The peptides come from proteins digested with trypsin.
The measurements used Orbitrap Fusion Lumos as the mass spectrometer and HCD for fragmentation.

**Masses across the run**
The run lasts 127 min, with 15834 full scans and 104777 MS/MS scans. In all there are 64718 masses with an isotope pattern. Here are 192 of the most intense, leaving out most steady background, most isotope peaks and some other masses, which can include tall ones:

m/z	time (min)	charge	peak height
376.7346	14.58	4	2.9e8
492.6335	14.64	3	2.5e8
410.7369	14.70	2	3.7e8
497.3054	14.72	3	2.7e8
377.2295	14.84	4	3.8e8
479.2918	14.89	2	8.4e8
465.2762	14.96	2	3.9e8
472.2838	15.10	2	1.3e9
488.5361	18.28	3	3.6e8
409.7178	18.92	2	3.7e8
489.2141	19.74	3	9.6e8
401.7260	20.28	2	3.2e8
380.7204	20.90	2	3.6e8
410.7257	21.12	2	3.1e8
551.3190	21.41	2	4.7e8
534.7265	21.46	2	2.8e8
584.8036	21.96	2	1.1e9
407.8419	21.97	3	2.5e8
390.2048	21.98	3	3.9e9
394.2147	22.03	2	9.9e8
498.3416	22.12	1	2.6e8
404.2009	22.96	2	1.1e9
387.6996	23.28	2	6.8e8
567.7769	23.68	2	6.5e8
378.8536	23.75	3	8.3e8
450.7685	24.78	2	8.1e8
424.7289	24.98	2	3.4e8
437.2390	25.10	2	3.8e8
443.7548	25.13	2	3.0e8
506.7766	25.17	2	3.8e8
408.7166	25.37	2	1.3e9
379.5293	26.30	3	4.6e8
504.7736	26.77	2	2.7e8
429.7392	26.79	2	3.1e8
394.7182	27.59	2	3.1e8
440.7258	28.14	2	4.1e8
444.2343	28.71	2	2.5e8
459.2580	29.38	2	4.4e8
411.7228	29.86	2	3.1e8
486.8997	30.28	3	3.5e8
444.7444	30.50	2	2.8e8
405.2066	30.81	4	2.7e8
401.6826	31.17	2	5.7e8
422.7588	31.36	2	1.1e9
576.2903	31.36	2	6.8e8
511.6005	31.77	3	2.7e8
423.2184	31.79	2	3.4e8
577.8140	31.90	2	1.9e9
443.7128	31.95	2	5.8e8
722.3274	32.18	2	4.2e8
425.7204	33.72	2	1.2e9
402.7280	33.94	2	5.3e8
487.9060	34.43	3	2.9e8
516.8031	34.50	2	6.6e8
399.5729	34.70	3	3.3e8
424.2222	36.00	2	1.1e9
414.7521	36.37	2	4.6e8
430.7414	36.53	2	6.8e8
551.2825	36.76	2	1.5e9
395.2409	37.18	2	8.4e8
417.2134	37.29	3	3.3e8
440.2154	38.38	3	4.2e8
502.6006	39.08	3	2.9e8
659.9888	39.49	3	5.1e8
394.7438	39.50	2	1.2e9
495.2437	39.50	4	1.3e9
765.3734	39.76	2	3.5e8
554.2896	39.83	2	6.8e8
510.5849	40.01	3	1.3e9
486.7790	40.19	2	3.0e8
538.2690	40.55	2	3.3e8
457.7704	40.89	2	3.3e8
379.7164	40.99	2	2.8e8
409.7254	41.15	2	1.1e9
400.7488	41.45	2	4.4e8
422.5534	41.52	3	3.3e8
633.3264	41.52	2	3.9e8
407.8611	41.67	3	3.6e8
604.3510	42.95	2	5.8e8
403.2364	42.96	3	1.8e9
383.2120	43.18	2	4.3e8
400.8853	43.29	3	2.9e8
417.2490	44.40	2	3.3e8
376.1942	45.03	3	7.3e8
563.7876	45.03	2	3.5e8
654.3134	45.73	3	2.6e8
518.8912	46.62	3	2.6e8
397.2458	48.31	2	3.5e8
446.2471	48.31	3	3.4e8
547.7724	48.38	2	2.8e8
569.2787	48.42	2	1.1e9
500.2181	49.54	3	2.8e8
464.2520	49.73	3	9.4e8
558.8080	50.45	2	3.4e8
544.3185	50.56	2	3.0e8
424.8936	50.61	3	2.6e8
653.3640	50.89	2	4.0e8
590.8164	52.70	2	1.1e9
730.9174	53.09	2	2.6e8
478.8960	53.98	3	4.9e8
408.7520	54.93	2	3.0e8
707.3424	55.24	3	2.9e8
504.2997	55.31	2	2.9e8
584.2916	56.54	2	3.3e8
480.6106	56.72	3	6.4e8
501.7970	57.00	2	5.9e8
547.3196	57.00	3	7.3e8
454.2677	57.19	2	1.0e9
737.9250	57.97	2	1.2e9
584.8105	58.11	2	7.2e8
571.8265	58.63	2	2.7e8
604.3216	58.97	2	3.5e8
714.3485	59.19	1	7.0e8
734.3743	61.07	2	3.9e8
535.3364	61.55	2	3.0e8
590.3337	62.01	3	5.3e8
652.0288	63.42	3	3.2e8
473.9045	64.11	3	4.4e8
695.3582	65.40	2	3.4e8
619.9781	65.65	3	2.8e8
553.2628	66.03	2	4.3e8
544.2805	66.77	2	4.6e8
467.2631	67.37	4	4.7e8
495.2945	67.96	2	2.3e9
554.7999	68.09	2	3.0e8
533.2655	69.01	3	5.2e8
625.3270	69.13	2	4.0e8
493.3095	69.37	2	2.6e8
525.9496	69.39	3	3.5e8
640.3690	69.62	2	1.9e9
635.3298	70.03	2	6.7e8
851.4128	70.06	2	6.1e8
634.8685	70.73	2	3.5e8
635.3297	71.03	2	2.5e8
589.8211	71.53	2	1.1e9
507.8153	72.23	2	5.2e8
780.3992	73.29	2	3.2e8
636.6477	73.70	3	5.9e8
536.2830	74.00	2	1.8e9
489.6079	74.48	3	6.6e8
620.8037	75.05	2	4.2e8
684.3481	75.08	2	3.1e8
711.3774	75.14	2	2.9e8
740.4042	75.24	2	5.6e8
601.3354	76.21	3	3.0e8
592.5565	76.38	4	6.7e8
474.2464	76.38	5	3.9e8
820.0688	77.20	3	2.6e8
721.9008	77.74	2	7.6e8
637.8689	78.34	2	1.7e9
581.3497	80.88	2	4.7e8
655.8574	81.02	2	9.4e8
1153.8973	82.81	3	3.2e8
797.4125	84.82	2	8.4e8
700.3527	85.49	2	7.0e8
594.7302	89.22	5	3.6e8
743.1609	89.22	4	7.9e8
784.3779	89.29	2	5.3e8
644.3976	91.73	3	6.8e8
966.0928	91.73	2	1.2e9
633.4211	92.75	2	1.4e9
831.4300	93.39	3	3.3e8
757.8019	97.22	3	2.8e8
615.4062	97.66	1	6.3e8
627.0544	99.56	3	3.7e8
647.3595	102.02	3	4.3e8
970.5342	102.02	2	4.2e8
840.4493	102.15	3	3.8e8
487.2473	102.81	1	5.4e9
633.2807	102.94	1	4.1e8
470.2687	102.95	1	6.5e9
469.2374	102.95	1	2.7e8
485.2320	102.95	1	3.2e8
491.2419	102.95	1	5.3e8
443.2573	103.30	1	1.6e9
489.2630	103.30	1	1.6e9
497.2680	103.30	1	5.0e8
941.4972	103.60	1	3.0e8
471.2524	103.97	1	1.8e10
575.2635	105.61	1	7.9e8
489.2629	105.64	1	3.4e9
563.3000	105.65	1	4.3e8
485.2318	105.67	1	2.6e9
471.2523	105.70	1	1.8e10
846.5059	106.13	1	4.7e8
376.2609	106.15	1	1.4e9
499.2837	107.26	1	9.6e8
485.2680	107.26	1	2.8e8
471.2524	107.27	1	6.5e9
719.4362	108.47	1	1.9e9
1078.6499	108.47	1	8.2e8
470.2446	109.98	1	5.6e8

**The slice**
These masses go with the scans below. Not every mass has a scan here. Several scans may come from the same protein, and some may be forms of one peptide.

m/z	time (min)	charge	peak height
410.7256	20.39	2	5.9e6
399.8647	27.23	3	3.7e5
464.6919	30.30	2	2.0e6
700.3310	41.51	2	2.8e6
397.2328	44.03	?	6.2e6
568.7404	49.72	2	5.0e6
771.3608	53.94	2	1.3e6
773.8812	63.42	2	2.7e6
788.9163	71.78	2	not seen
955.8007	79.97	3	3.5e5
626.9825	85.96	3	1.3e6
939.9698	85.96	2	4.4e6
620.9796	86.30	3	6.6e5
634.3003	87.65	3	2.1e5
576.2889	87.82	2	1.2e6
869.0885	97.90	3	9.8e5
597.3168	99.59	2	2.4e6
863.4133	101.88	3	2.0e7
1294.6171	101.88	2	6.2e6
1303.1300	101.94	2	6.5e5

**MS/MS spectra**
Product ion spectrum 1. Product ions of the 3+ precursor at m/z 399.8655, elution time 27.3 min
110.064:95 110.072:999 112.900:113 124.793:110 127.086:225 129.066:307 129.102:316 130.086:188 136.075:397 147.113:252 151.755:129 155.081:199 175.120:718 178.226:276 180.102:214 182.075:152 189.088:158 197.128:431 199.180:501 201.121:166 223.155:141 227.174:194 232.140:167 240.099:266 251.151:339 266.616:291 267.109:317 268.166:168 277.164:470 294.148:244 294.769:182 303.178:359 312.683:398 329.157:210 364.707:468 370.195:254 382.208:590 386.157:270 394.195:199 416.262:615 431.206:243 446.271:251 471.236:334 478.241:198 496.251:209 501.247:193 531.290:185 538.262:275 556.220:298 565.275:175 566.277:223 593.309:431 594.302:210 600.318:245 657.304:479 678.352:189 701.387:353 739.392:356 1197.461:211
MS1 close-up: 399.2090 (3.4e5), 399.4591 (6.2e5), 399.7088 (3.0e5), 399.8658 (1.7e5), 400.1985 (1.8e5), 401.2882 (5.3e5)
Proposed peptide: QQAMDAHLQR
Probability correct: 99%
Competing matches: -
Fragment annotation:
110.064 95 unassigned
110.072 999 immonium H
112.900 113 unassigned
124.793 110 unassigned
127.086 225 unassigned
129.066 307 unassigned
129.102 316 unassigned
130.086 188 unassigned
136.075 397 unassigned
147.113 252 unassigned
151.755 129 unassigned
155.081 199 unassigned
175.120 718 y1
178.226 276 unassigned
180.102 214 unassigned
182.075 152 unassigned
189.088 158 unassigned
197.128 431 unassigned
199.180 501 unassigned
201.121 166 unassigned
223.155 141 unassigned
227.174 194 unassigned
232.140 167 unassigned
240.099 266 b2-17
251.151 339 unassigned
266.616 291 unassigned
267.109 317 unassigned
268.166 168 unassigned
277.164 470 y4^2
294.148 244 unassigned
294.769 182 unassigned
303.178 359 y2
312.683 398 y5^2
329.157 210 unassigned
364.707 468 unassigned
370.195 254 y6^2
382.208 590 unassigned
386.157 270 unassigned
394.195 199 prec-17^3
416.262 615 y3
431.206 243 unassigned
446.271 251 unassigned
471.236 334 y8^2
478.241 198 unassigned
496.251 209 unassigned
501.247 193 unassigned
531.290 185 unassigned
538.262 275 unassigned
556.220 298 b5-18
565.275 175 unassigned
566.277 223 unassigned
593.309 431 unassigned
594.302 210 unassigned
600.318 245 unassigned
657.304 479 unassigned
678.352 189 unassigned
701.387 353 unassigned
739.392 356 y6
1197.461 211 unassigned

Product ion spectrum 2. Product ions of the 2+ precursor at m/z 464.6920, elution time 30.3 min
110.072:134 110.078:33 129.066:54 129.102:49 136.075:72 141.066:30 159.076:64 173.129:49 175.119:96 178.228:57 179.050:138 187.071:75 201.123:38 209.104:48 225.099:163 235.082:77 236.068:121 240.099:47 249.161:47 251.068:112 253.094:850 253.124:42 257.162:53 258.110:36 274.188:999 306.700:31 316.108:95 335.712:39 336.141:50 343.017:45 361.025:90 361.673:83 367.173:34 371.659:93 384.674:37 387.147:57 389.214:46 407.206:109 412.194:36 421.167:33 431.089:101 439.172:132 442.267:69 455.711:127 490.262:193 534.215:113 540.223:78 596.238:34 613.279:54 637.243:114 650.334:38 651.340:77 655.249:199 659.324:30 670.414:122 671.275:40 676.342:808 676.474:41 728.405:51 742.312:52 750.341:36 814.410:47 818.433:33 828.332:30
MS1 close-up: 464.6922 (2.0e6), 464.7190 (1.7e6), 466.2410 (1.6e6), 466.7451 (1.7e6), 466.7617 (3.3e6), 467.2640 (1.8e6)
Proposed peptide: GEAHFAHC(cam)
Probability correct: 99%
Competing matches: -
Fragment annotation:
110.072 134 immonium H
110.078 33 unassigned
129.066 54 unassigned
129.102 49 unassigned
136.075 72 unassigned
141.066 30 unassigned
159.076 64 a2
173.129 49 unassigned
175.119 96 unassigned
178.228 57 unassigned
179.050 138 y1
187.071 75 b2
201.123 38 unassigned
209.104 48 unassigned
225.099 163 unassigned
235.082 77 unassigned
236.068 121 unassigned
240.099 47 b3-18
249.161 47 unassigned
251.068 112 unassigned
253.094 850 unassigned
253.124 42 unassigned
257.162 53 unassigned
258.110 36 b3
274.188 999 unassigned
306.700 31 unassigned
316.108 95 y2
335.712 39 unassigned
336.141 50 y5^2
343.017 45 unassigned
361.025 90 unassigned
361.673 83 unassigned
367.173 34 unassigned
371.659 93 y6^2
384.674 37 unassigned
387.147 57 y3
389.214 46 unassigned
407.206 109 unassigned
412.194 36 unassigned
421.167 33 unassigned
431.089 101 unassigned
439.172 132 unassigned
442.267 69 unassigned
455.711 127 unassigned
490.262 193 unassigned
534.215 113 y4
540.223 78 unassigned
596.238 34 unassigned
613.279 54 b6
637.243 114 unassigned
650.334 38 unassigned
651.340 77 unassigned
655.249 199 unassigned
659.324 30 unassigned
670.414 122 unassigned
671.275 40 y5
676.342 808 unassigned
676.474 41 unassigned
728.405 51 unassigned
742.312 52 y6
750.341 36 b7
814.410 47 unassigned
818.433 33 unassigned
828.332 30 unassigned

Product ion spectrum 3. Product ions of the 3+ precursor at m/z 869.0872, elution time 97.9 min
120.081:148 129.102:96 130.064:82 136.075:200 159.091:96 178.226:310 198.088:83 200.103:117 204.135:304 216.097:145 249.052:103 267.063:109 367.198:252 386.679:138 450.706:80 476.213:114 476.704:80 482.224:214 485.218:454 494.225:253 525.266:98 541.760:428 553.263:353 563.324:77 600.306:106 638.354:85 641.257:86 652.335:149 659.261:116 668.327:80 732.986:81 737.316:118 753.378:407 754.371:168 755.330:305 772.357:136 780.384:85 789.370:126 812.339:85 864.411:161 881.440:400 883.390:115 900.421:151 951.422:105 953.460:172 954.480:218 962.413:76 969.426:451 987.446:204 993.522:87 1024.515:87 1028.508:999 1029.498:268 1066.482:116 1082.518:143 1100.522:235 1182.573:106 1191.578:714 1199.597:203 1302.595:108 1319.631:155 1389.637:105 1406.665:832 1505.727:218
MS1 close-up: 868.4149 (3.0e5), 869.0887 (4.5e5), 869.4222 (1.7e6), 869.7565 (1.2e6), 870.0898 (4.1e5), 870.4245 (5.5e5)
Proposed peptide: QAEESNLQSLVSQYFQTVADYGK
Probability correct: 99%
Competing matches: -
Fragment annotation:
120.081 148 immonium F
129.102 96 y1-18
130.064 82 unassigned
136.075 200 immonium Y
159.091 96 unassigned
178.226 310 unassigned
198.088 83 int QS-18
200.103 117 b2
204.135 304 y2
216.097 145 int QS
249.052 103 unassigned
267.063 109 unassigned
367.198 252 y3
386.679 138 unassigned
450.706 80 unassigned
476.213 114 unassigned
476.704 80 unassigned
482.224 214 y4
485.218 454 unassigned
494.225 253 unassigned
525.266 98 unassigned
541.760 428 unassigned
553.263 353 y5
563.324 77 unassigned
600.306 106 unassigned
638.354 85 unassigned
641.257 86 b6-18
652.335 149 y6
659.261 116 b6
668.327 80 unassigned
732.986 81 unassigned
737.316 118 unassigned
753.378 407 y7
754.371 168 unassigned
755.330 305 b7-17
772.357 136 b7
780.384 85 unassigned
789.370 126 unassigned
812.339 85 unassigned
864.411 161 y8-17
881.440 400 y8
883.390 115 b8-17
900.421 151 b8
951.422 105 unassigned
953.460 172 unassigned
954.480 218 unassigned
962.413 76 unassigned
969.426 451 b9-18
987.446 204 b9
993.522 87 unassigned
1024.515 87 unassigned
1028.508 999 y9
1029.498 268 unassigned
1066.482 116 unassigned
1082.518 143 b10-18
1100.522 235 b10
1182.573 106 b11-17
1191.578 714 y10
1199.597 203 b11
1302.595 108 y11-17
1319.631 155 y11
1389.637 105 y12-17
1406.665 832 y12
1505.727 218 y13

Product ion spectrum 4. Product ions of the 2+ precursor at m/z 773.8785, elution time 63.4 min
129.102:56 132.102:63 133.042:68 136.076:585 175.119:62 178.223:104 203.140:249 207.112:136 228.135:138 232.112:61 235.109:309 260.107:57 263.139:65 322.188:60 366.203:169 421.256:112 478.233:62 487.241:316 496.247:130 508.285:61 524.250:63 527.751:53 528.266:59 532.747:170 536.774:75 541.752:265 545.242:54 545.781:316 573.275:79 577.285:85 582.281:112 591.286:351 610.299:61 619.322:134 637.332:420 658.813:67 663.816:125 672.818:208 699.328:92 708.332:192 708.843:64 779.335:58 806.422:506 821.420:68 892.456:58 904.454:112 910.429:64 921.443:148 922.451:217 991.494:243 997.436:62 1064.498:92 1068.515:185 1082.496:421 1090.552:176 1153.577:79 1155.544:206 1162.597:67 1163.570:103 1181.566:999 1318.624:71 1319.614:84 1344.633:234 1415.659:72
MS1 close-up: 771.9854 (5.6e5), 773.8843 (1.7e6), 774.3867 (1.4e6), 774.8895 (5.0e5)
Proposed peptide: LAHVSEPSTC(cam)VYAL
Probability correct: 90%
Competing matches: -
From: N-acetylglucosamine-1-phosphotransferase subunit gamma (Gnptg, Q6S5C2)
Fragment annotation:
129.102 56 unassigned
132.102 63 y1
133.042 68 immonium C(cam)
136.076 585 immonium Y
175.119 62 unassigned
178.223 104 unassigned
203.140 249 y2
207.112 136 int YA-28
228.135 138 unassigned
232.112 61 int C(cam)V-28
235.109 309 int YA
260.107 57 int C(cam)V
263.139 65 int VY
322.188 60 b3
366.203 169 y3
421.256 112 b4
478.233 62 unassigned
487.241 316 unassigned
496.247 130 unassigned
508.285 61 b5
524.250 63 unassigned
527.751 53 unassigned
528.266 59 unassigned
532.747 170 b10-18^2
536.774 75 unassigned
541.752 265 b10^2
545.242 54 int PSTC(cam)V
545.781 316 unassigned
573.275 79 unassigned
577.285 85 unassigned
582.281 112 b11-18^2
591.286 351 b11^2
610.299 61 unassigned
619.322 134 b6-18
637.332 420 b6
658.813 67 unassigned
663.816 125 b12-18^2
672.818 208 b12^2
699.328 92 b13-18^2
708.332 192 b13^2
708.843 64 unassigned
779.335 58 unassigned
806.422 506 unassigned
821.420 68 b8
892.456 58 unassigned
904.454 112 b9-18
910.429 64 y8
921.443 148 unassigned
922.451 217 unassigned
991.494 243 unassigned
997.436 62 unassigned
1064.498 92 unassigned
1068.515 185 unassigned
1082.496 421 b10
1090.552 176 unassigned
1153.577 79 a11
1155.544 206 unassigned
1162.597 67 unassigned
1163.570 103 unassigned
1181.566 999 b11
1318.624 71 unassigned
1319.614 84 unassigned
1344.633 234 b12
1415.659 72 b13

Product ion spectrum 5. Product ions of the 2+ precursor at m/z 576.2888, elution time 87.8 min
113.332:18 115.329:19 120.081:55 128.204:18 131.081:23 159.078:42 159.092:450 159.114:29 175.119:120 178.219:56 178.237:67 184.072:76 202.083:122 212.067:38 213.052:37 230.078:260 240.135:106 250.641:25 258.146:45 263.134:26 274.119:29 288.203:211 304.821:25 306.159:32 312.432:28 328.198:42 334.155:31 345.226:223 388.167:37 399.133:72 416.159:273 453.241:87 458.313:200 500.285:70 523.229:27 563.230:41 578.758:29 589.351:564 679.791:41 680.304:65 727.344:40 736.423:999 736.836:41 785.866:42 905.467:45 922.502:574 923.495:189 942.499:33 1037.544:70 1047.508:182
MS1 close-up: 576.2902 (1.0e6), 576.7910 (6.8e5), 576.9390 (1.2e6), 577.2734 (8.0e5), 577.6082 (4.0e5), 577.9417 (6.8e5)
Proposed peptide: NDWFMLGLR
Probability correct: 99%
Competing matches: -
Fragment annotation:
113.332 18 unassigned
115.329 19 unassigned
120.081 55 immonium F
128.204 18 unassigned
131.081 23 unassigned
159.078 42 unassigned
159.092 450 immonium W
159.114 29 unassigned
175.119 120 y1
178.219 56 unassigned
178.237 67 unassigned
184.072 76 unassigned
202.083 122 a2
212.067 38 b2-18
213.052 37 b2-17
230.078 260 b2
240.135 106 unassigned
250.641 25 unassigned
258.146 45 unassigned
263.134 26 unassigned
274.119 29 unassigned
288.203 211 y2
304.821 25 unassigned
306.159 32 unassigned
312.432 28 unassigned
328.198 42 y3-17
334.155 31 int WF
345.226 223 y3
388.167 37 a3
399.133 72 b3-17
416.159 273 b3
453.241 87 y7-17^2
458.313 200 y4
500.285 70 unassigned
523.229 27 unassigned
563.230 41 b4
578.758 29 unassigned
589.351 564 y5
679.791 41 unassigned
680.304 65 unassigned
727.344 40 unassigned
736.423 999 y6
736.836 41 unassigned
785.866 42 unassigned
905.467 45 y7-17
922.502 574 y7
923.495 189 unassigned
942.499 33 unassigned
1037.544 70 y8
1047.508 182 unassigned

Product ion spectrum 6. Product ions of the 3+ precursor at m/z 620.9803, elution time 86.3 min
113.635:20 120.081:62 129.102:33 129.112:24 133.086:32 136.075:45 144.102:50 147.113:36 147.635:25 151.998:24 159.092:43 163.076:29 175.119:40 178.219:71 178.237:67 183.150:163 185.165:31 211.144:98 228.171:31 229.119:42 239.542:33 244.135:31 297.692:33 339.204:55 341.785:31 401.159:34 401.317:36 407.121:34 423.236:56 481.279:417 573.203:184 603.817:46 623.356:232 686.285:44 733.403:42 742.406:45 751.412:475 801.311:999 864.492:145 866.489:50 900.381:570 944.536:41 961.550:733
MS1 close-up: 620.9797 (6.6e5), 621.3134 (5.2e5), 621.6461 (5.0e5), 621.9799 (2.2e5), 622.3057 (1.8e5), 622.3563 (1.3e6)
Proposed peptide: M(ox)ENAE(-h2o)LDVPIQSIFTR
Probability correct: 45%
Competing matches: M(ox)E(-h2o)NAELDVPIQSIFTR 40%; something else 15%
Fragment annotation (best match):
113.635 20 unassigned
120.081 62 immonium F
129.102 33 unassigned
129.112 24 unassigned
133.086 32 unassigned
136.075 45 unassigned
144.102 50 unassigned
147.113 36 unassigned
147.635 25 unassigned
151.998 24 unassigned
159.092 43 unassigned
163.076 29 unassigned
175.119 40 y1
178.219 71 unassigned
178.237 67 unassigned
183.150 163 int PI-28
185.165 31 unassigned
211.144 98 int PI
228.171 31 unassigned
229.119 42 int LD
239.542 33 unassigned
244.135 31 unassigned
297.692 33 unassigned
339.204 55 int PIQ
341.785 31 unassigned
401.159 34 unassigned
401.317 36 unassigned
407.121 34 unassigned
423.236 56 y3
481.279 417 y8^2
573.203 184 b5
603.817 46 unassigned
623.356 232 y5
686.285 44 b6
733.403 42 y6-18
742.406 45 unassigned
751.412 475 y6
801.311 999 b7
864.492 145 y7
866.489 50 unassigned
900.381 570 b8
944.536 41 unassigned
961.550 733 y8

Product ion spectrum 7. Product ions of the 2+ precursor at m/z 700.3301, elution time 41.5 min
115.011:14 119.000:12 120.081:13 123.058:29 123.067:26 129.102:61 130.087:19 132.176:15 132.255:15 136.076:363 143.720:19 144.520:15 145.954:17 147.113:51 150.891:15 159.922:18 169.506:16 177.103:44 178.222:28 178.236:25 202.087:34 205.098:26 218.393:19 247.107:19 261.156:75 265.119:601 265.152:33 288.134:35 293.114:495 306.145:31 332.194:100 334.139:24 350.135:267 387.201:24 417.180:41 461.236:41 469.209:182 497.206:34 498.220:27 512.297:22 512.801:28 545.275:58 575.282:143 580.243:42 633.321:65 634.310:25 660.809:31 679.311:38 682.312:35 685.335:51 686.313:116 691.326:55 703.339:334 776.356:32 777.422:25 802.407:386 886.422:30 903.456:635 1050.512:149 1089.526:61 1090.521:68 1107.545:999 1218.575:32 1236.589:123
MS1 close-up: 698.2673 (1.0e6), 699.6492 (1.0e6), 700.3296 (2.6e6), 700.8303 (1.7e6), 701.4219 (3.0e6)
Proposed peptide: YEGFTVQNEANK
Probability correct: 99%
Competing matches: -
Fragment annotation:
115.011 14 unassigned
119.000 12 unassigned
120.081 13 immonium F
123.058 29 unassigned
123.067 26 unassigned
129.102 61 y1-18
130.087 19 y1-17
132.176 15 unassigned
132.255 15 unassigned
136.076 363 immonium Y
143.720 19 unassigned
144.520 15 unassigned
145.954 17 unassigned
147.113 51 y1
150.891 15 unassigned
159.922 18 unassigned
169.506 16 unassigned
177.103 44 int GF-28
178.222 28 unassigned
178.236 25 unassigned
202.087 34 unassigned
205.098 26 int GF
218.393 19 unassigned
247.107 19 unassigned
261.156 75 y2
265.119 601 a2
265.152 33 unassigned
288.134 35 int GFT-18
293.114 495 b2
306.145 31 int GFT
332.194 100 y3
334.139 24 int EGF
350.135 267 b3
387.201 24 unassigned
417.180 41 unassigned
461.236 41 y4
469.209 182 a4
497.206 34 b4
498.220 27 unassigned
512.297 22 unassigned
512.801 28 unassigned
545.275 58 y10-18^2
575.282 143 y5
580.243 42 b5-18
633.321 65 unassigned
634.310 25 unassigned
660.809 31 unassigned
679.311 38 b6-18
682.312 35 unassigned
685.335 51 y6-18
686.313 116 y6-17
691.326 55 prec-18^2
703.339 334 y6
776.356 32 unassigned
777.422 25 unassigned
802.407 386 y7
886.422 30 y8-17
903.456 635 y8
1050.512 149 unassigned
1089.526 61 y10-18
1090.521 68 y10-17
1107.545 999 y10
1218.575 32 y11-18
1236.589 123 y11

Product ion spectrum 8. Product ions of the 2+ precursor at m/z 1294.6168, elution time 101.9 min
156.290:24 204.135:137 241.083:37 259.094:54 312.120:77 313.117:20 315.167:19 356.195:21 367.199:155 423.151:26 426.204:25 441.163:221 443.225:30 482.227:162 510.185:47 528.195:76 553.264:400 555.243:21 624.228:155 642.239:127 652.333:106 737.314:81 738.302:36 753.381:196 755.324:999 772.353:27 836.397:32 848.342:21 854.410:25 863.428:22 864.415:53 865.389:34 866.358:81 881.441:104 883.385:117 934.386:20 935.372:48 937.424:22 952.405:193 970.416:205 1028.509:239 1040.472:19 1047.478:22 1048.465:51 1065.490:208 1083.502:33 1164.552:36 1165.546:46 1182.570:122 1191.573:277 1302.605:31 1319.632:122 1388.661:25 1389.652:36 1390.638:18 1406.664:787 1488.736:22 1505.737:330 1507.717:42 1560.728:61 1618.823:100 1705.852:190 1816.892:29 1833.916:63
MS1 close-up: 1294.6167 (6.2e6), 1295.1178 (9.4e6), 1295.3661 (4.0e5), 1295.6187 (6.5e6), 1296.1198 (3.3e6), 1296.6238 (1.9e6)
Compared with scan 3, the neutral mass is about 17.02 Da lighter. Recurring here: that scan's y6, y7, y8, y9, y10, y11, y12 and y13. Shifted by that mass: that scan's b6 to 642.24, b7 to 755.32, b8 to 883.39, b9 to 970.42, b10 to 1083.50.
Proposed peptide: (pyro)-QAEESNLQSLVSQYFQTVADYGK
Probability correct: 99%
Competing matches: -
Fragment annotation:
156.290 24 unassigned
204.135 137 y2
241.083 37 int EE-18
259.094 54 int EE
312.120 77 b3
313.117 20 unassigned
315.167 19 int SNL
356.195 21 int NLQ
367.199 155 y3
423.151 26 b4-18
426.204 25 unassigned
441.163 221 b4
443.225 30 int SNLQ
482.227 162 y4
510.185 47 b5-18
528.195 76 b5
553.264 400 y5
555.243 21 unassigned
624.228 155 b6-18
642.239 127 b6
652.333 106 y6
737.314 81 b7-18
738.302 36 b7-17
753.381 196 y7
755.324 999 b7
772.353 27 unassigned
836.397 32 unassigned
848.342 21 unassigned
854.410 25 unassigned
863.428 22 y8-18
864.415 53 y8-17
865.389 34 unassigned
866.358 81 b8-17
881.441 104 y8
883.385 117 b8
934.386 20 unassigned
935.372 48 unassigned
937.424 22 unassigned
952.405 193 b9-18
970.416 205 b9
1028.509 239 y9
1040.472 19 unassigned
1047.478 22 unassigned
1048.465 51 unassigned
1065.490 208 b10-18
1083.502 33 b10
1164.552 36 b11-18
1165.546 46 b11-17
1182.570 122 b11
1191.573 277 y10
1302.605 31 y11-17
1319.632 122 y11
1388.661 25 y12-18
1389.652 36 unassigned
1390.638 18 unassigned
1406.664 787 y12
1488.736 22 unassigned
1505.737 330 y13
1507.717 42 unassigned
1560.728 61 b14
1618.823 100 y14
1705.852 190 y15
1816.892 29 y16-17
1833.916 63 y16

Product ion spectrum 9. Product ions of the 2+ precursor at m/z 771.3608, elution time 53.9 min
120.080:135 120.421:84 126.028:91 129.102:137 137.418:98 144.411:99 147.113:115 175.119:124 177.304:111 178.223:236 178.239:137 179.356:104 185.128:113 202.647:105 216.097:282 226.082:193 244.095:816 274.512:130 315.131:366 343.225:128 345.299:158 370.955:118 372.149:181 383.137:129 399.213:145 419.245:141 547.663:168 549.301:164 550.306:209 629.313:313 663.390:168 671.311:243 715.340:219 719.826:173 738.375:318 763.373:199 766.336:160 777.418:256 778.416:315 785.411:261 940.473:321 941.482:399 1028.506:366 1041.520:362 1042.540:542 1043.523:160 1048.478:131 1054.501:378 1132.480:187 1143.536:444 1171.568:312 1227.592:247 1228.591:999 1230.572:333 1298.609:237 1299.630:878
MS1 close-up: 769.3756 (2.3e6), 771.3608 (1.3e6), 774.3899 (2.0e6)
Proposed peptide: NEAGETYDLSSLSR
Probability correct: 99%
Competing matches: -
Fragment annotation:
120.080 135 unassigned
120.421 84 unassigned
126.028 91 unassigned
129.102 137 unassigned
137.418 98 unassigned
144.411 99 unassigned
147.113 115 unassigned
175.119 124 y1
177.304 111 unassigned
178.223 236 unassigned
178.239 137 unassigned
179.356 104 unassigned
185.128 113 unassigned
202.647 105 unassigned
216.097 282 a2
226.082 193 b2-18
244.095 816 b2
274.512 130 unassigned
315.131 366 b3
343.225 128 unassigned
345.299 158 unassigned
370.955 118 unassigned
372.149 181 b4
383.137 129 unassigned
399.213 145 unassigned
419.245 141 unassigned
547.663 168 unassigned
549.301 164 y5
550.306 209 unassigned
629.313 313 unassigned
663.390 168 unassigned
671.311 243 unassigned
715.340 219 unassigned
719.826 173 unassigned
738.375 318 unassigned
763.373 199 unassigned
766.336 160 unassigned
777.418 256 y7
778.416 315 unassigned
785.411 261 unassigned
940.473 321 y8
941.482 399 unassigned
1028.506 366 unassigned
1041.520 362 y9
1042.540 542 unassigned
1043.523 160 unassigned
1048.478 131 unassigned
1054.501 378 unassigned
1132.480 187 unassigned
1143.536 444 unassigned
1171.568 312 unassigned
1227.592 247 y11
1228.591 999 unassigned
1230.572 333 unassigned
1298.609 237 y12
1299.630 878 unassigned

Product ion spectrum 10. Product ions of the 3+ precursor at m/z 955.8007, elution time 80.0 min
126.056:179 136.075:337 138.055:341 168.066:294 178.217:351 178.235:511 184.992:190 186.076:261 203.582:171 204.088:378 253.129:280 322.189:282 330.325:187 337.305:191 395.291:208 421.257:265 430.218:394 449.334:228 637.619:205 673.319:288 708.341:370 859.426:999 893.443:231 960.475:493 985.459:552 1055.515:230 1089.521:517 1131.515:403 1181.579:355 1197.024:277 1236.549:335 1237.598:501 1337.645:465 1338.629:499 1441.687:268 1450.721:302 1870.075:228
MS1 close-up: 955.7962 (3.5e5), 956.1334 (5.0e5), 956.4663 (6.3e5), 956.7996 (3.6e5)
Relative to scan 4, this peptide measures about 1318.64 Da heavier. The peaks in common include that scan's b3, b4, b11 and b13^2. Shifted by that mass: scan 4's y1 to 1450.72 (y12 here).
Proposed peptide: LAHVSEPSTC(cam)VYALTFETPLVC(cam)HPH
Probability correct: 90%
Competing matches: -
From: N-acetylglucosamine-1-phosphotransferase subunit gamma (Gnptg, Q6S5C2)
Fragment annotation:
126.056 179 unassigned
136.075 337 immonium Y
138.055 341 unassigned
168.066 294 unassigned
178.217 351 unassigned
178.235 511 unassigned
184.992 190 unassigned
186.076 261 unassigned
203.582 171 unassigned
204.088 378 unassigned
253.129 280 y2
322.189 282 b3
330.325 187 unassigned
337.305 191 unassigned
395.291 208 unassigned
421.257 265 b4
430.218 394 y7^2
449.334 228 unassigned
637.619 205 unassigned
673.319 288 unassigned
708.341 370 b13^2
859.426 999 y7
893.443 231 unassigned
960.475 493 y8
985.459 552 unassigned
1055.515 230 unassigned
1089.521 517 y9
1131.515 403 unassigned
1181.579 355 b11
1197.024 277 unassigned
1236.549 335 unassigned
1237.598 501 unassigned
1337.645 465 y11
1338.629 499 unassigned
1441.687 268 unassigned
1450.721 302 y12
1870.075 228 unassigned

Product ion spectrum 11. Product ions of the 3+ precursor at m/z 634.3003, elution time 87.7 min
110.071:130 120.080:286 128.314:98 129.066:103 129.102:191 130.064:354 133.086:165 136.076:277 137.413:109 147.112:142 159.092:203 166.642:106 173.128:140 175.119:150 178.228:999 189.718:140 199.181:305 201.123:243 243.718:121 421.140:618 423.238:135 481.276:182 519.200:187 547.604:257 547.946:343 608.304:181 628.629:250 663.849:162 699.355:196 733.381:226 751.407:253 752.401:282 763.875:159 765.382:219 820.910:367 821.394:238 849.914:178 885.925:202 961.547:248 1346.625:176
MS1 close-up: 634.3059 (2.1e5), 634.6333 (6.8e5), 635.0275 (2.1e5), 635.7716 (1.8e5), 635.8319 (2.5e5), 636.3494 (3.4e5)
Proposed peptide: MENAELDVPIQSIFTR + a calcium ion in place of two protons (+37.947 Da) (site open)
Probability correct: 40%
Competing matches: something else 60%
Fragment annotation:
110.071 130 unassigned
120.080 286 immonium F
128.314 98 unassigned
129.066 103 unassigned
129.102 191 unassigned
130.064 354 unassigned
133.086 165 unassigned
136.076 277 unassigned
137.413 109 unassigned
147.112 142 unassigned
159.092 203 unassigned
166.642 106 unassigned
173.128 140 unassigned
175.119 150 y1
178.228 999 unassigned
189.718 140 unassigned
199.181 305 unassigned
201.123 243 unassigned
243.718 121 unassigned
421.140 618 unassigned
423.238 135 y3
481.276 182 y8^2
519.200 187 unassigned
547.604 257 y14^3
547.946 343 unassigned
608.304 181 unassigned
628.629 250 prec-17^3
663.849 162 y11^2
699.355 196 unassigned
733.381 226 unassigned
751.407 253 y6
752.401 282 unassigned
763.875 159 y13^2
765.382 219 unassigned
820.910 367 y14^2
821.394 238 unassigned
849.914 178 unassigned
885.925 202 unassigned
961.547 248 y8
1346.625 176 unassigned

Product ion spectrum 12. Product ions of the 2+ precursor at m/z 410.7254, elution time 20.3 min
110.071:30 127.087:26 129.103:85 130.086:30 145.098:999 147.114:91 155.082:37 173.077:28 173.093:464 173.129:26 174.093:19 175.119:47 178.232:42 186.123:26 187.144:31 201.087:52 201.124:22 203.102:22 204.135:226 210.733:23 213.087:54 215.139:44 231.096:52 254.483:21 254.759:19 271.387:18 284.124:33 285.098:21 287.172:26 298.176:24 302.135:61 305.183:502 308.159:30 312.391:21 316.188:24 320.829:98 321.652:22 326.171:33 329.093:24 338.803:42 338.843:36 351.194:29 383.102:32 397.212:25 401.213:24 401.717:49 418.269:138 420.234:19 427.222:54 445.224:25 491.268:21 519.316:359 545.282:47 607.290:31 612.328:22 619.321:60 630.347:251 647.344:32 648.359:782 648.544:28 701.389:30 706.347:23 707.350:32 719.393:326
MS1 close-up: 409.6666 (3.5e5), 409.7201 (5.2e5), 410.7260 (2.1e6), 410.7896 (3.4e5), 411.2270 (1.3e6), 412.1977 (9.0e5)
Proposed peptide: TAETITGK
Probability correct: 99%
Competing matches: -
Fragment annotation:
110.071 30 unassigned
127.087 26 unassigned
129.103 85 y1-18
130.086 30 y1-17
145.098 999 a2
147.114 91 y1
155.082 37 b2-18
173.077 28 unassigned
173.093 464 b2
173.129 26 unassigned
174.093 19 unassigned
175.119 47 unassigned
178.232 42 unassigned
186.123 26 y2-18
187.144 31 int TI-28
201.087 52 int AE
201.124 22 y4-17^2
203.102 22 int ET-28
204.135 226 y2
210.733 23 unassigned
213.087 54 int ET-18
215.139 44 int TI
231.096 52 int ET
254.483 21 unassigned
254.759 19 unassigned
271.387 18 unassigned
284.124 33 b3-18
285.098 21 unassigned
287.172 26 y3-18
298.176 24 int TIT-18
302.135 61 b3
305.183 502 y3
308.159 30 unassigned
312.391 21 unassigned
316.188 24 int TIT
320.829 98 unassigned
321.652 22 unassigned
326.171 33 unassigned
329.093 24 unassigned
338.803 42 unassigned
338.843 36 unassigned
351.194 29 y7-18^2
383.102 32 unassigned
397.212 25 unassigned
401.213 24 unassigned
401.717 49 prec-18^2
418.269 138 y4
420.234 19 unassigned
427.222 54 unassigned
445.224 25 unassigned
491.268 21 unassigned
519.316 359 y5
545.282 47 unassigned
607.290 31 unassigned
612.328 22 unassigned
619.321 60 unassigned
630.347 251 y6-18
647.344 32 unassigned
648.359 782 y6
648.544 28 unassigned
701.389 30 y7-18
706.347 23 unassigned
707.350 32 unassigned
719.393 326 y7

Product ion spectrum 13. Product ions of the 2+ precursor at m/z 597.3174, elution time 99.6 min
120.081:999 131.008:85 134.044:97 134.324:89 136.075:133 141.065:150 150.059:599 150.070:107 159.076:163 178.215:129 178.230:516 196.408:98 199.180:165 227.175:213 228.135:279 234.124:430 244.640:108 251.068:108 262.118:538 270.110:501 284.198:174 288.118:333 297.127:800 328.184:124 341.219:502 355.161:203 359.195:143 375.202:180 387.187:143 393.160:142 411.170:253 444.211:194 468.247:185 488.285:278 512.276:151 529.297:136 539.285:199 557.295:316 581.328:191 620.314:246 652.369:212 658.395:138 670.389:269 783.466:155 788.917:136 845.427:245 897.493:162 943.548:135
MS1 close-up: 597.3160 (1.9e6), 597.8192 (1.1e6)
Proposed peptide: ASEVGLLLNFM
Probability correct: 99%
Competing matches: -
Fragment annotation:
120.081 999 immonium F
131.008 85 unassigned
134.044 97 unassigned
134.324 89 unassigned
136.075 133 unassigned
141.065 150 b2-18
150.059 599 y1
150.070 107 unassigned
159.076 163 b2
178.215 129 unassigned
178.230 516 unassigned
196.408 98 unassigned
199.180 165 int LL-28
227.175 213 int LL
228.135 279 int LN
234.124 430 int NF-28
244.640 108 unassigned
251.068 108 unassigned
262.118 538 int NF
270.110 501 b3-18
284.198 174 int GLL
288.118 333 b3
297.127 800 y2
328.184 124 unassigned
341.219 502 int LLN
355.161 203 unassigned
359.195 143 a4
375.202 180 int LNF
387.187 143 b4
393.160 142 y3-18
411.170 253 y3
444.211 194 b5
468.247 185 unassigned
488.285 278 int LLNF
512.276 151 unassigned
529.297 136 a6
539.285 199 b6-18
557.295 316 b6
581.328 191 unassigned
620.314 246 y5-17
652.369 212 b7-18
658.395 138 unassigned
670.389 269 b7
783.466 155 b8
788.917 136 unassigned
845.427 245 unassigned
897.493 162 b9
943.548 135 unassigned

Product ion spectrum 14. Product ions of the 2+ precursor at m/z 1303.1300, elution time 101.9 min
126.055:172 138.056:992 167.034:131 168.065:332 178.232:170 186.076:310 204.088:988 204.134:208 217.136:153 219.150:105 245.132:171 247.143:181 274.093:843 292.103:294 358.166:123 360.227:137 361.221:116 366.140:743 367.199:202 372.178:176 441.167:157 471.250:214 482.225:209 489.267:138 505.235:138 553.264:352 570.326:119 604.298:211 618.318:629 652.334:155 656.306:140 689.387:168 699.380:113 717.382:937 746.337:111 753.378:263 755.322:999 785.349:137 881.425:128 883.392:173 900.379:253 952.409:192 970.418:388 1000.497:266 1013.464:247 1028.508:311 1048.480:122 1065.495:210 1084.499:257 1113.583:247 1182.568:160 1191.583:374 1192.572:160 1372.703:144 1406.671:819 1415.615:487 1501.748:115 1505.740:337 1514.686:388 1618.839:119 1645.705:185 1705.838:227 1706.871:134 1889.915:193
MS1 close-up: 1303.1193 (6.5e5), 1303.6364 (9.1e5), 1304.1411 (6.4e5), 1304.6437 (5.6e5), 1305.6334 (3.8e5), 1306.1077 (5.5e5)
The same neutral mass as scan 3, in a different charge state, but 4 min later. Recurring here: that scan's y5, y6, y7, y8, y9, y10, y12 and y13.
Proposed peptide: QAEESNLQSLVSQYFQTVADYGK
Probability correct: 99%
Competing matches: -
Fragment annotation:
126.055 172 unassigned
138.056 992 unassigned
167.034 131 unassigned
168.065 332 unassigned
178.232 170 unassigned
186.076 310 unassigned
204.088 988 unassigned
204.134 208 y2
217.136 153 unassigned
219.150 105 unassigned
245.132 171 unassigned
247.143 181 unassigned
274.093 843 unassigned
292.103 294 unassigned
358.166 123 unassigned
360.227 137 unassigned
361.221 116 unassigned
366.140 743 unassigned
367.199 202 y3
372.178 176 unassigned
441.167 157 b4-17
471.250 214 unassigned
482.225 209 y4
489.267 138 unassigned
505.235 138 unassigned
553.264 352 y5
570.326 119 unassigned
604.298 211 unassigned
618.318 629 unassigned
652.334 155 y6
656.306 140 unassigned
689.387 168 unassigned
699.380 113 unassigned
717.382 937 unassigned
746.337 111 unassigned
753.378 263 y7
755.322 999 b7-17
785.349 137 unassigned
881.425 128 y8
883.392 173 b8-17
900.379 253 unassigned
952.409 192 unassigned
970.418 388 b9-17
1000.497 266 unassigned
1013.464 247 unassigned
1028.508 311 y9
1048.480 122 unassigned
1065.495 210 unassigned
1084.499 257 unassigned
1113.583 247 unassigned
1182.568 160 b11-17
1191.583 374 y10
1192.572 160 unassigned
1372.703 144 unassigned
1406.671 819 y12
1415.615 487 unassigned
1501.748 115 unassigned
1505.740 337 y13
1514.686 388 unassigned
1618.839 119 y14
1645.705 185 unassigned
1705.838 227 y15
1706.871 134 unassigned
1889.915 193 unassigned

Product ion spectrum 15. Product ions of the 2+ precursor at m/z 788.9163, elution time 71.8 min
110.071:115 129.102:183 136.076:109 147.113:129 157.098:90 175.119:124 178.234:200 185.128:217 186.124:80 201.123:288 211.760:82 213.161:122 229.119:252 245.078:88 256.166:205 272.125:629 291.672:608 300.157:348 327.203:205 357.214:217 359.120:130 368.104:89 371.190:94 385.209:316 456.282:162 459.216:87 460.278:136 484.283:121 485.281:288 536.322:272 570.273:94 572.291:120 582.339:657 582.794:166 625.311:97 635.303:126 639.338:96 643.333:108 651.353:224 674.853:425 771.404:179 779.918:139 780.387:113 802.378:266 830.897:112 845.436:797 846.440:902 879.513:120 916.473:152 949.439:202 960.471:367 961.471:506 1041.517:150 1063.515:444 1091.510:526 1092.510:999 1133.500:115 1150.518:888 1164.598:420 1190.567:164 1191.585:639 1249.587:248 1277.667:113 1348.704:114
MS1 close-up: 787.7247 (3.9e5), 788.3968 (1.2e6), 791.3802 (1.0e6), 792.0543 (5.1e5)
Proposed peptide: VEALTFQHN(deam)FLTR
Probability correct: 90%
Competing matches: -
Fragment annotation:
110.071 115 immonium H
129.102 183 unassigned
136.076 109 unassigned
147.113 129 unassigned
157.098 90 unassigned
175.119 124 y1
178.234 200 unassigned
185.128 217 unassigned
186.124 80 unassigned
201.123 288 a2
211.760 82 unassigned
213.161 122 unassigned
229.119 252 b2
245.078 88 unassigned
256.166 205 unassigned
272.125 629 unassigned
291.672 608 unassigned
300.157 348 b3
327.203 205 unassigned
357.214 217 unassigned
359.120 130 unassigned
368.104 89 unassigned
371.190 94 unassigned
385.209 316 unassigned
456.282 162 unassigned
459.216 87 unassigned
460.278 136 unassigned
484.283 121 unassigned
485.281 288 unassigned
536.322 272 y4
570.273 94 unassigned
572.291 120 unassigned
582.339 657 unassigned
582.794 166 y9^2
625.311 97 unassigned
635.303 126 unassigned
639.338 96 y10^2
643.333 108 unassigned
651.353 224 y5
674.853 425 y11^2
771.404 179 b7-18
779.918 139 prec-18^2
780.387 113 prec-17^2
802.378 266 unassigned
830.897 112 unassigned
845.436 797 unassigned
846.440 902 unassigned
879.513 120 unassigned
916.473 152 y7
949.439 202 unassigned
960.471 367 unassigned
961.471 506 unassigned
1041.517 150 b9
1063.515 444 unassigned
1091.510 526 unassigned
1092.510 999 unassigned
1133.500 115 unassigned
1150.518 888 unassigned
1164.598 420 y9
1190.567 164 unassigned
1191.585 639 unassigned
1249.587 248 unassigned
1277.667 113 y10
1348.704 114 y11

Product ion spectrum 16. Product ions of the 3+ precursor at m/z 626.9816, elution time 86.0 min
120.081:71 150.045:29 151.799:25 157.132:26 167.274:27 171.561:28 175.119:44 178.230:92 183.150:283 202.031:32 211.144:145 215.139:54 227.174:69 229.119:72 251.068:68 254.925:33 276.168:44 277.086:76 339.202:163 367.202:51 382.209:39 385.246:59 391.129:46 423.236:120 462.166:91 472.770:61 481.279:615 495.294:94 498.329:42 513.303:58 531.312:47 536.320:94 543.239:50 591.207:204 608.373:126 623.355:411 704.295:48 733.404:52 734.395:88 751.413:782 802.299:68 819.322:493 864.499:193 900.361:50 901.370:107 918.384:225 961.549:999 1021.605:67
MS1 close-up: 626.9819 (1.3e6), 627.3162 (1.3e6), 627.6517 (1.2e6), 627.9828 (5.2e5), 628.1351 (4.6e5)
Proposed peptide: M(ox)ENAELDVPIQSIFTR
Probability correct: 99%
Competing matches: -
Fragment annotation:
120.081 71 immonium F
150.045 29 unassigned
151.799 25 unassigned
157.132 26 unassigned
167.274 27 unassigned
171.561 28 unassigned
175.119 44 y1
178.230 92 unassigned
183.150 283 int PI-28
202.031 32 unassigned
211.144 145 int PI
215.139 54 unassigned
227.174 69 unassigned
229.119 72 int LD
251.068 68 unassigned
254.925 33 unassigned
276.168 44 y2
277.086 76 b2
339.202 163 int PIQ
367.202 51 y6-18^2
382.209 39 unassigned
385.246 59 unassigned
391.129 46 b3
423.236 120 y3
462.166 91 b4
472.770 61 y8-17^2
481.279 615 y8^2
495.294 94 unassigned
498.329 42 unassigned
513.303 58 unassigned
531.312 47 unassigned
536.320 94 y4
543.239 50 unassigned
591.207 204 b5
608.373 126 unassigned
623.355 411 y5
704.295 48 b6
733.404 52 y6-18
734.395 88 unassigned
751.413 782 y6
802.299 68 b7-17
819.322 493 b7
864.499 193 y7
900.361 50 unassigned
901.370 107 b8-17
918.384 225 b8
961.549 999 y8
1021.605 67 unassigned

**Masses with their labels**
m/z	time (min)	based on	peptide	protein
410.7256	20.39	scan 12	TAETITGK	-
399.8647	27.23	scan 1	QQAMDAHLQR	-
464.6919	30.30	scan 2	GEAHFAHC(cam)	-
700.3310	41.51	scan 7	YEGFTVQNEANK	-
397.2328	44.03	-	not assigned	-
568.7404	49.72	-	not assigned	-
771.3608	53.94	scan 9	NEAGETYDLSSLSR	-
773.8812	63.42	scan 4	LAHVSEPSTC(cam)VYAL	Gnptg
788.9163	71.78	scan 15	VEALTFQHN(deam)FLTR	-
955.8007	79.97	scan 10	LAHVSEPSTC(cam)VYALTFETPLVC(cam)HPH	Gnptg
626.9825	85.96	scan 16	M(ox)ENAELDVPIQSIFTR	-
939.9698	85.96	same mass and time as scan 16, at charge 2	M(ox)ENAELDVPIQSIFTR	-
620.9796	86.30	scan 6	M(ox)ENAE(-h2o)LDVPIQSIFTR (site uncertain)	-
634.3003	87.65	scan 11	MENAELDVPIQSIFTR with a calcium ion in place of two protons (+37.947 Da) (unlocalised) (only a guess)	-
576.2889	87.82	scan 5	NDWFMLGLR	-
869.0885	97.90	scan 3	QAEESNLQSLVSQYFQTVADYGK	-
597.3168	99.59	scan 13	ASEVGLLLNFM	-
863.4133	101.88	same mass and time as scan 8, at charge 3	(pyro)-QAEESNLQSLVSQYFQTVADYGK	-
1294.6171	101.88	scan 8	(pyro)-QAEESNLQSLVSQYFQTVADYGK	-
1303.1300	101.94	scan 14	QAEESNLQSLVSQYFQTVADYGK	-

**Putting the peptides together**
- Scans 4 and 10: 2 peptides of N-acetylglucosamine-1-phosphotransferase subunit gamma (Gnptg, Q6S5C2). These scans cover residues 148-172 of its 307 residues.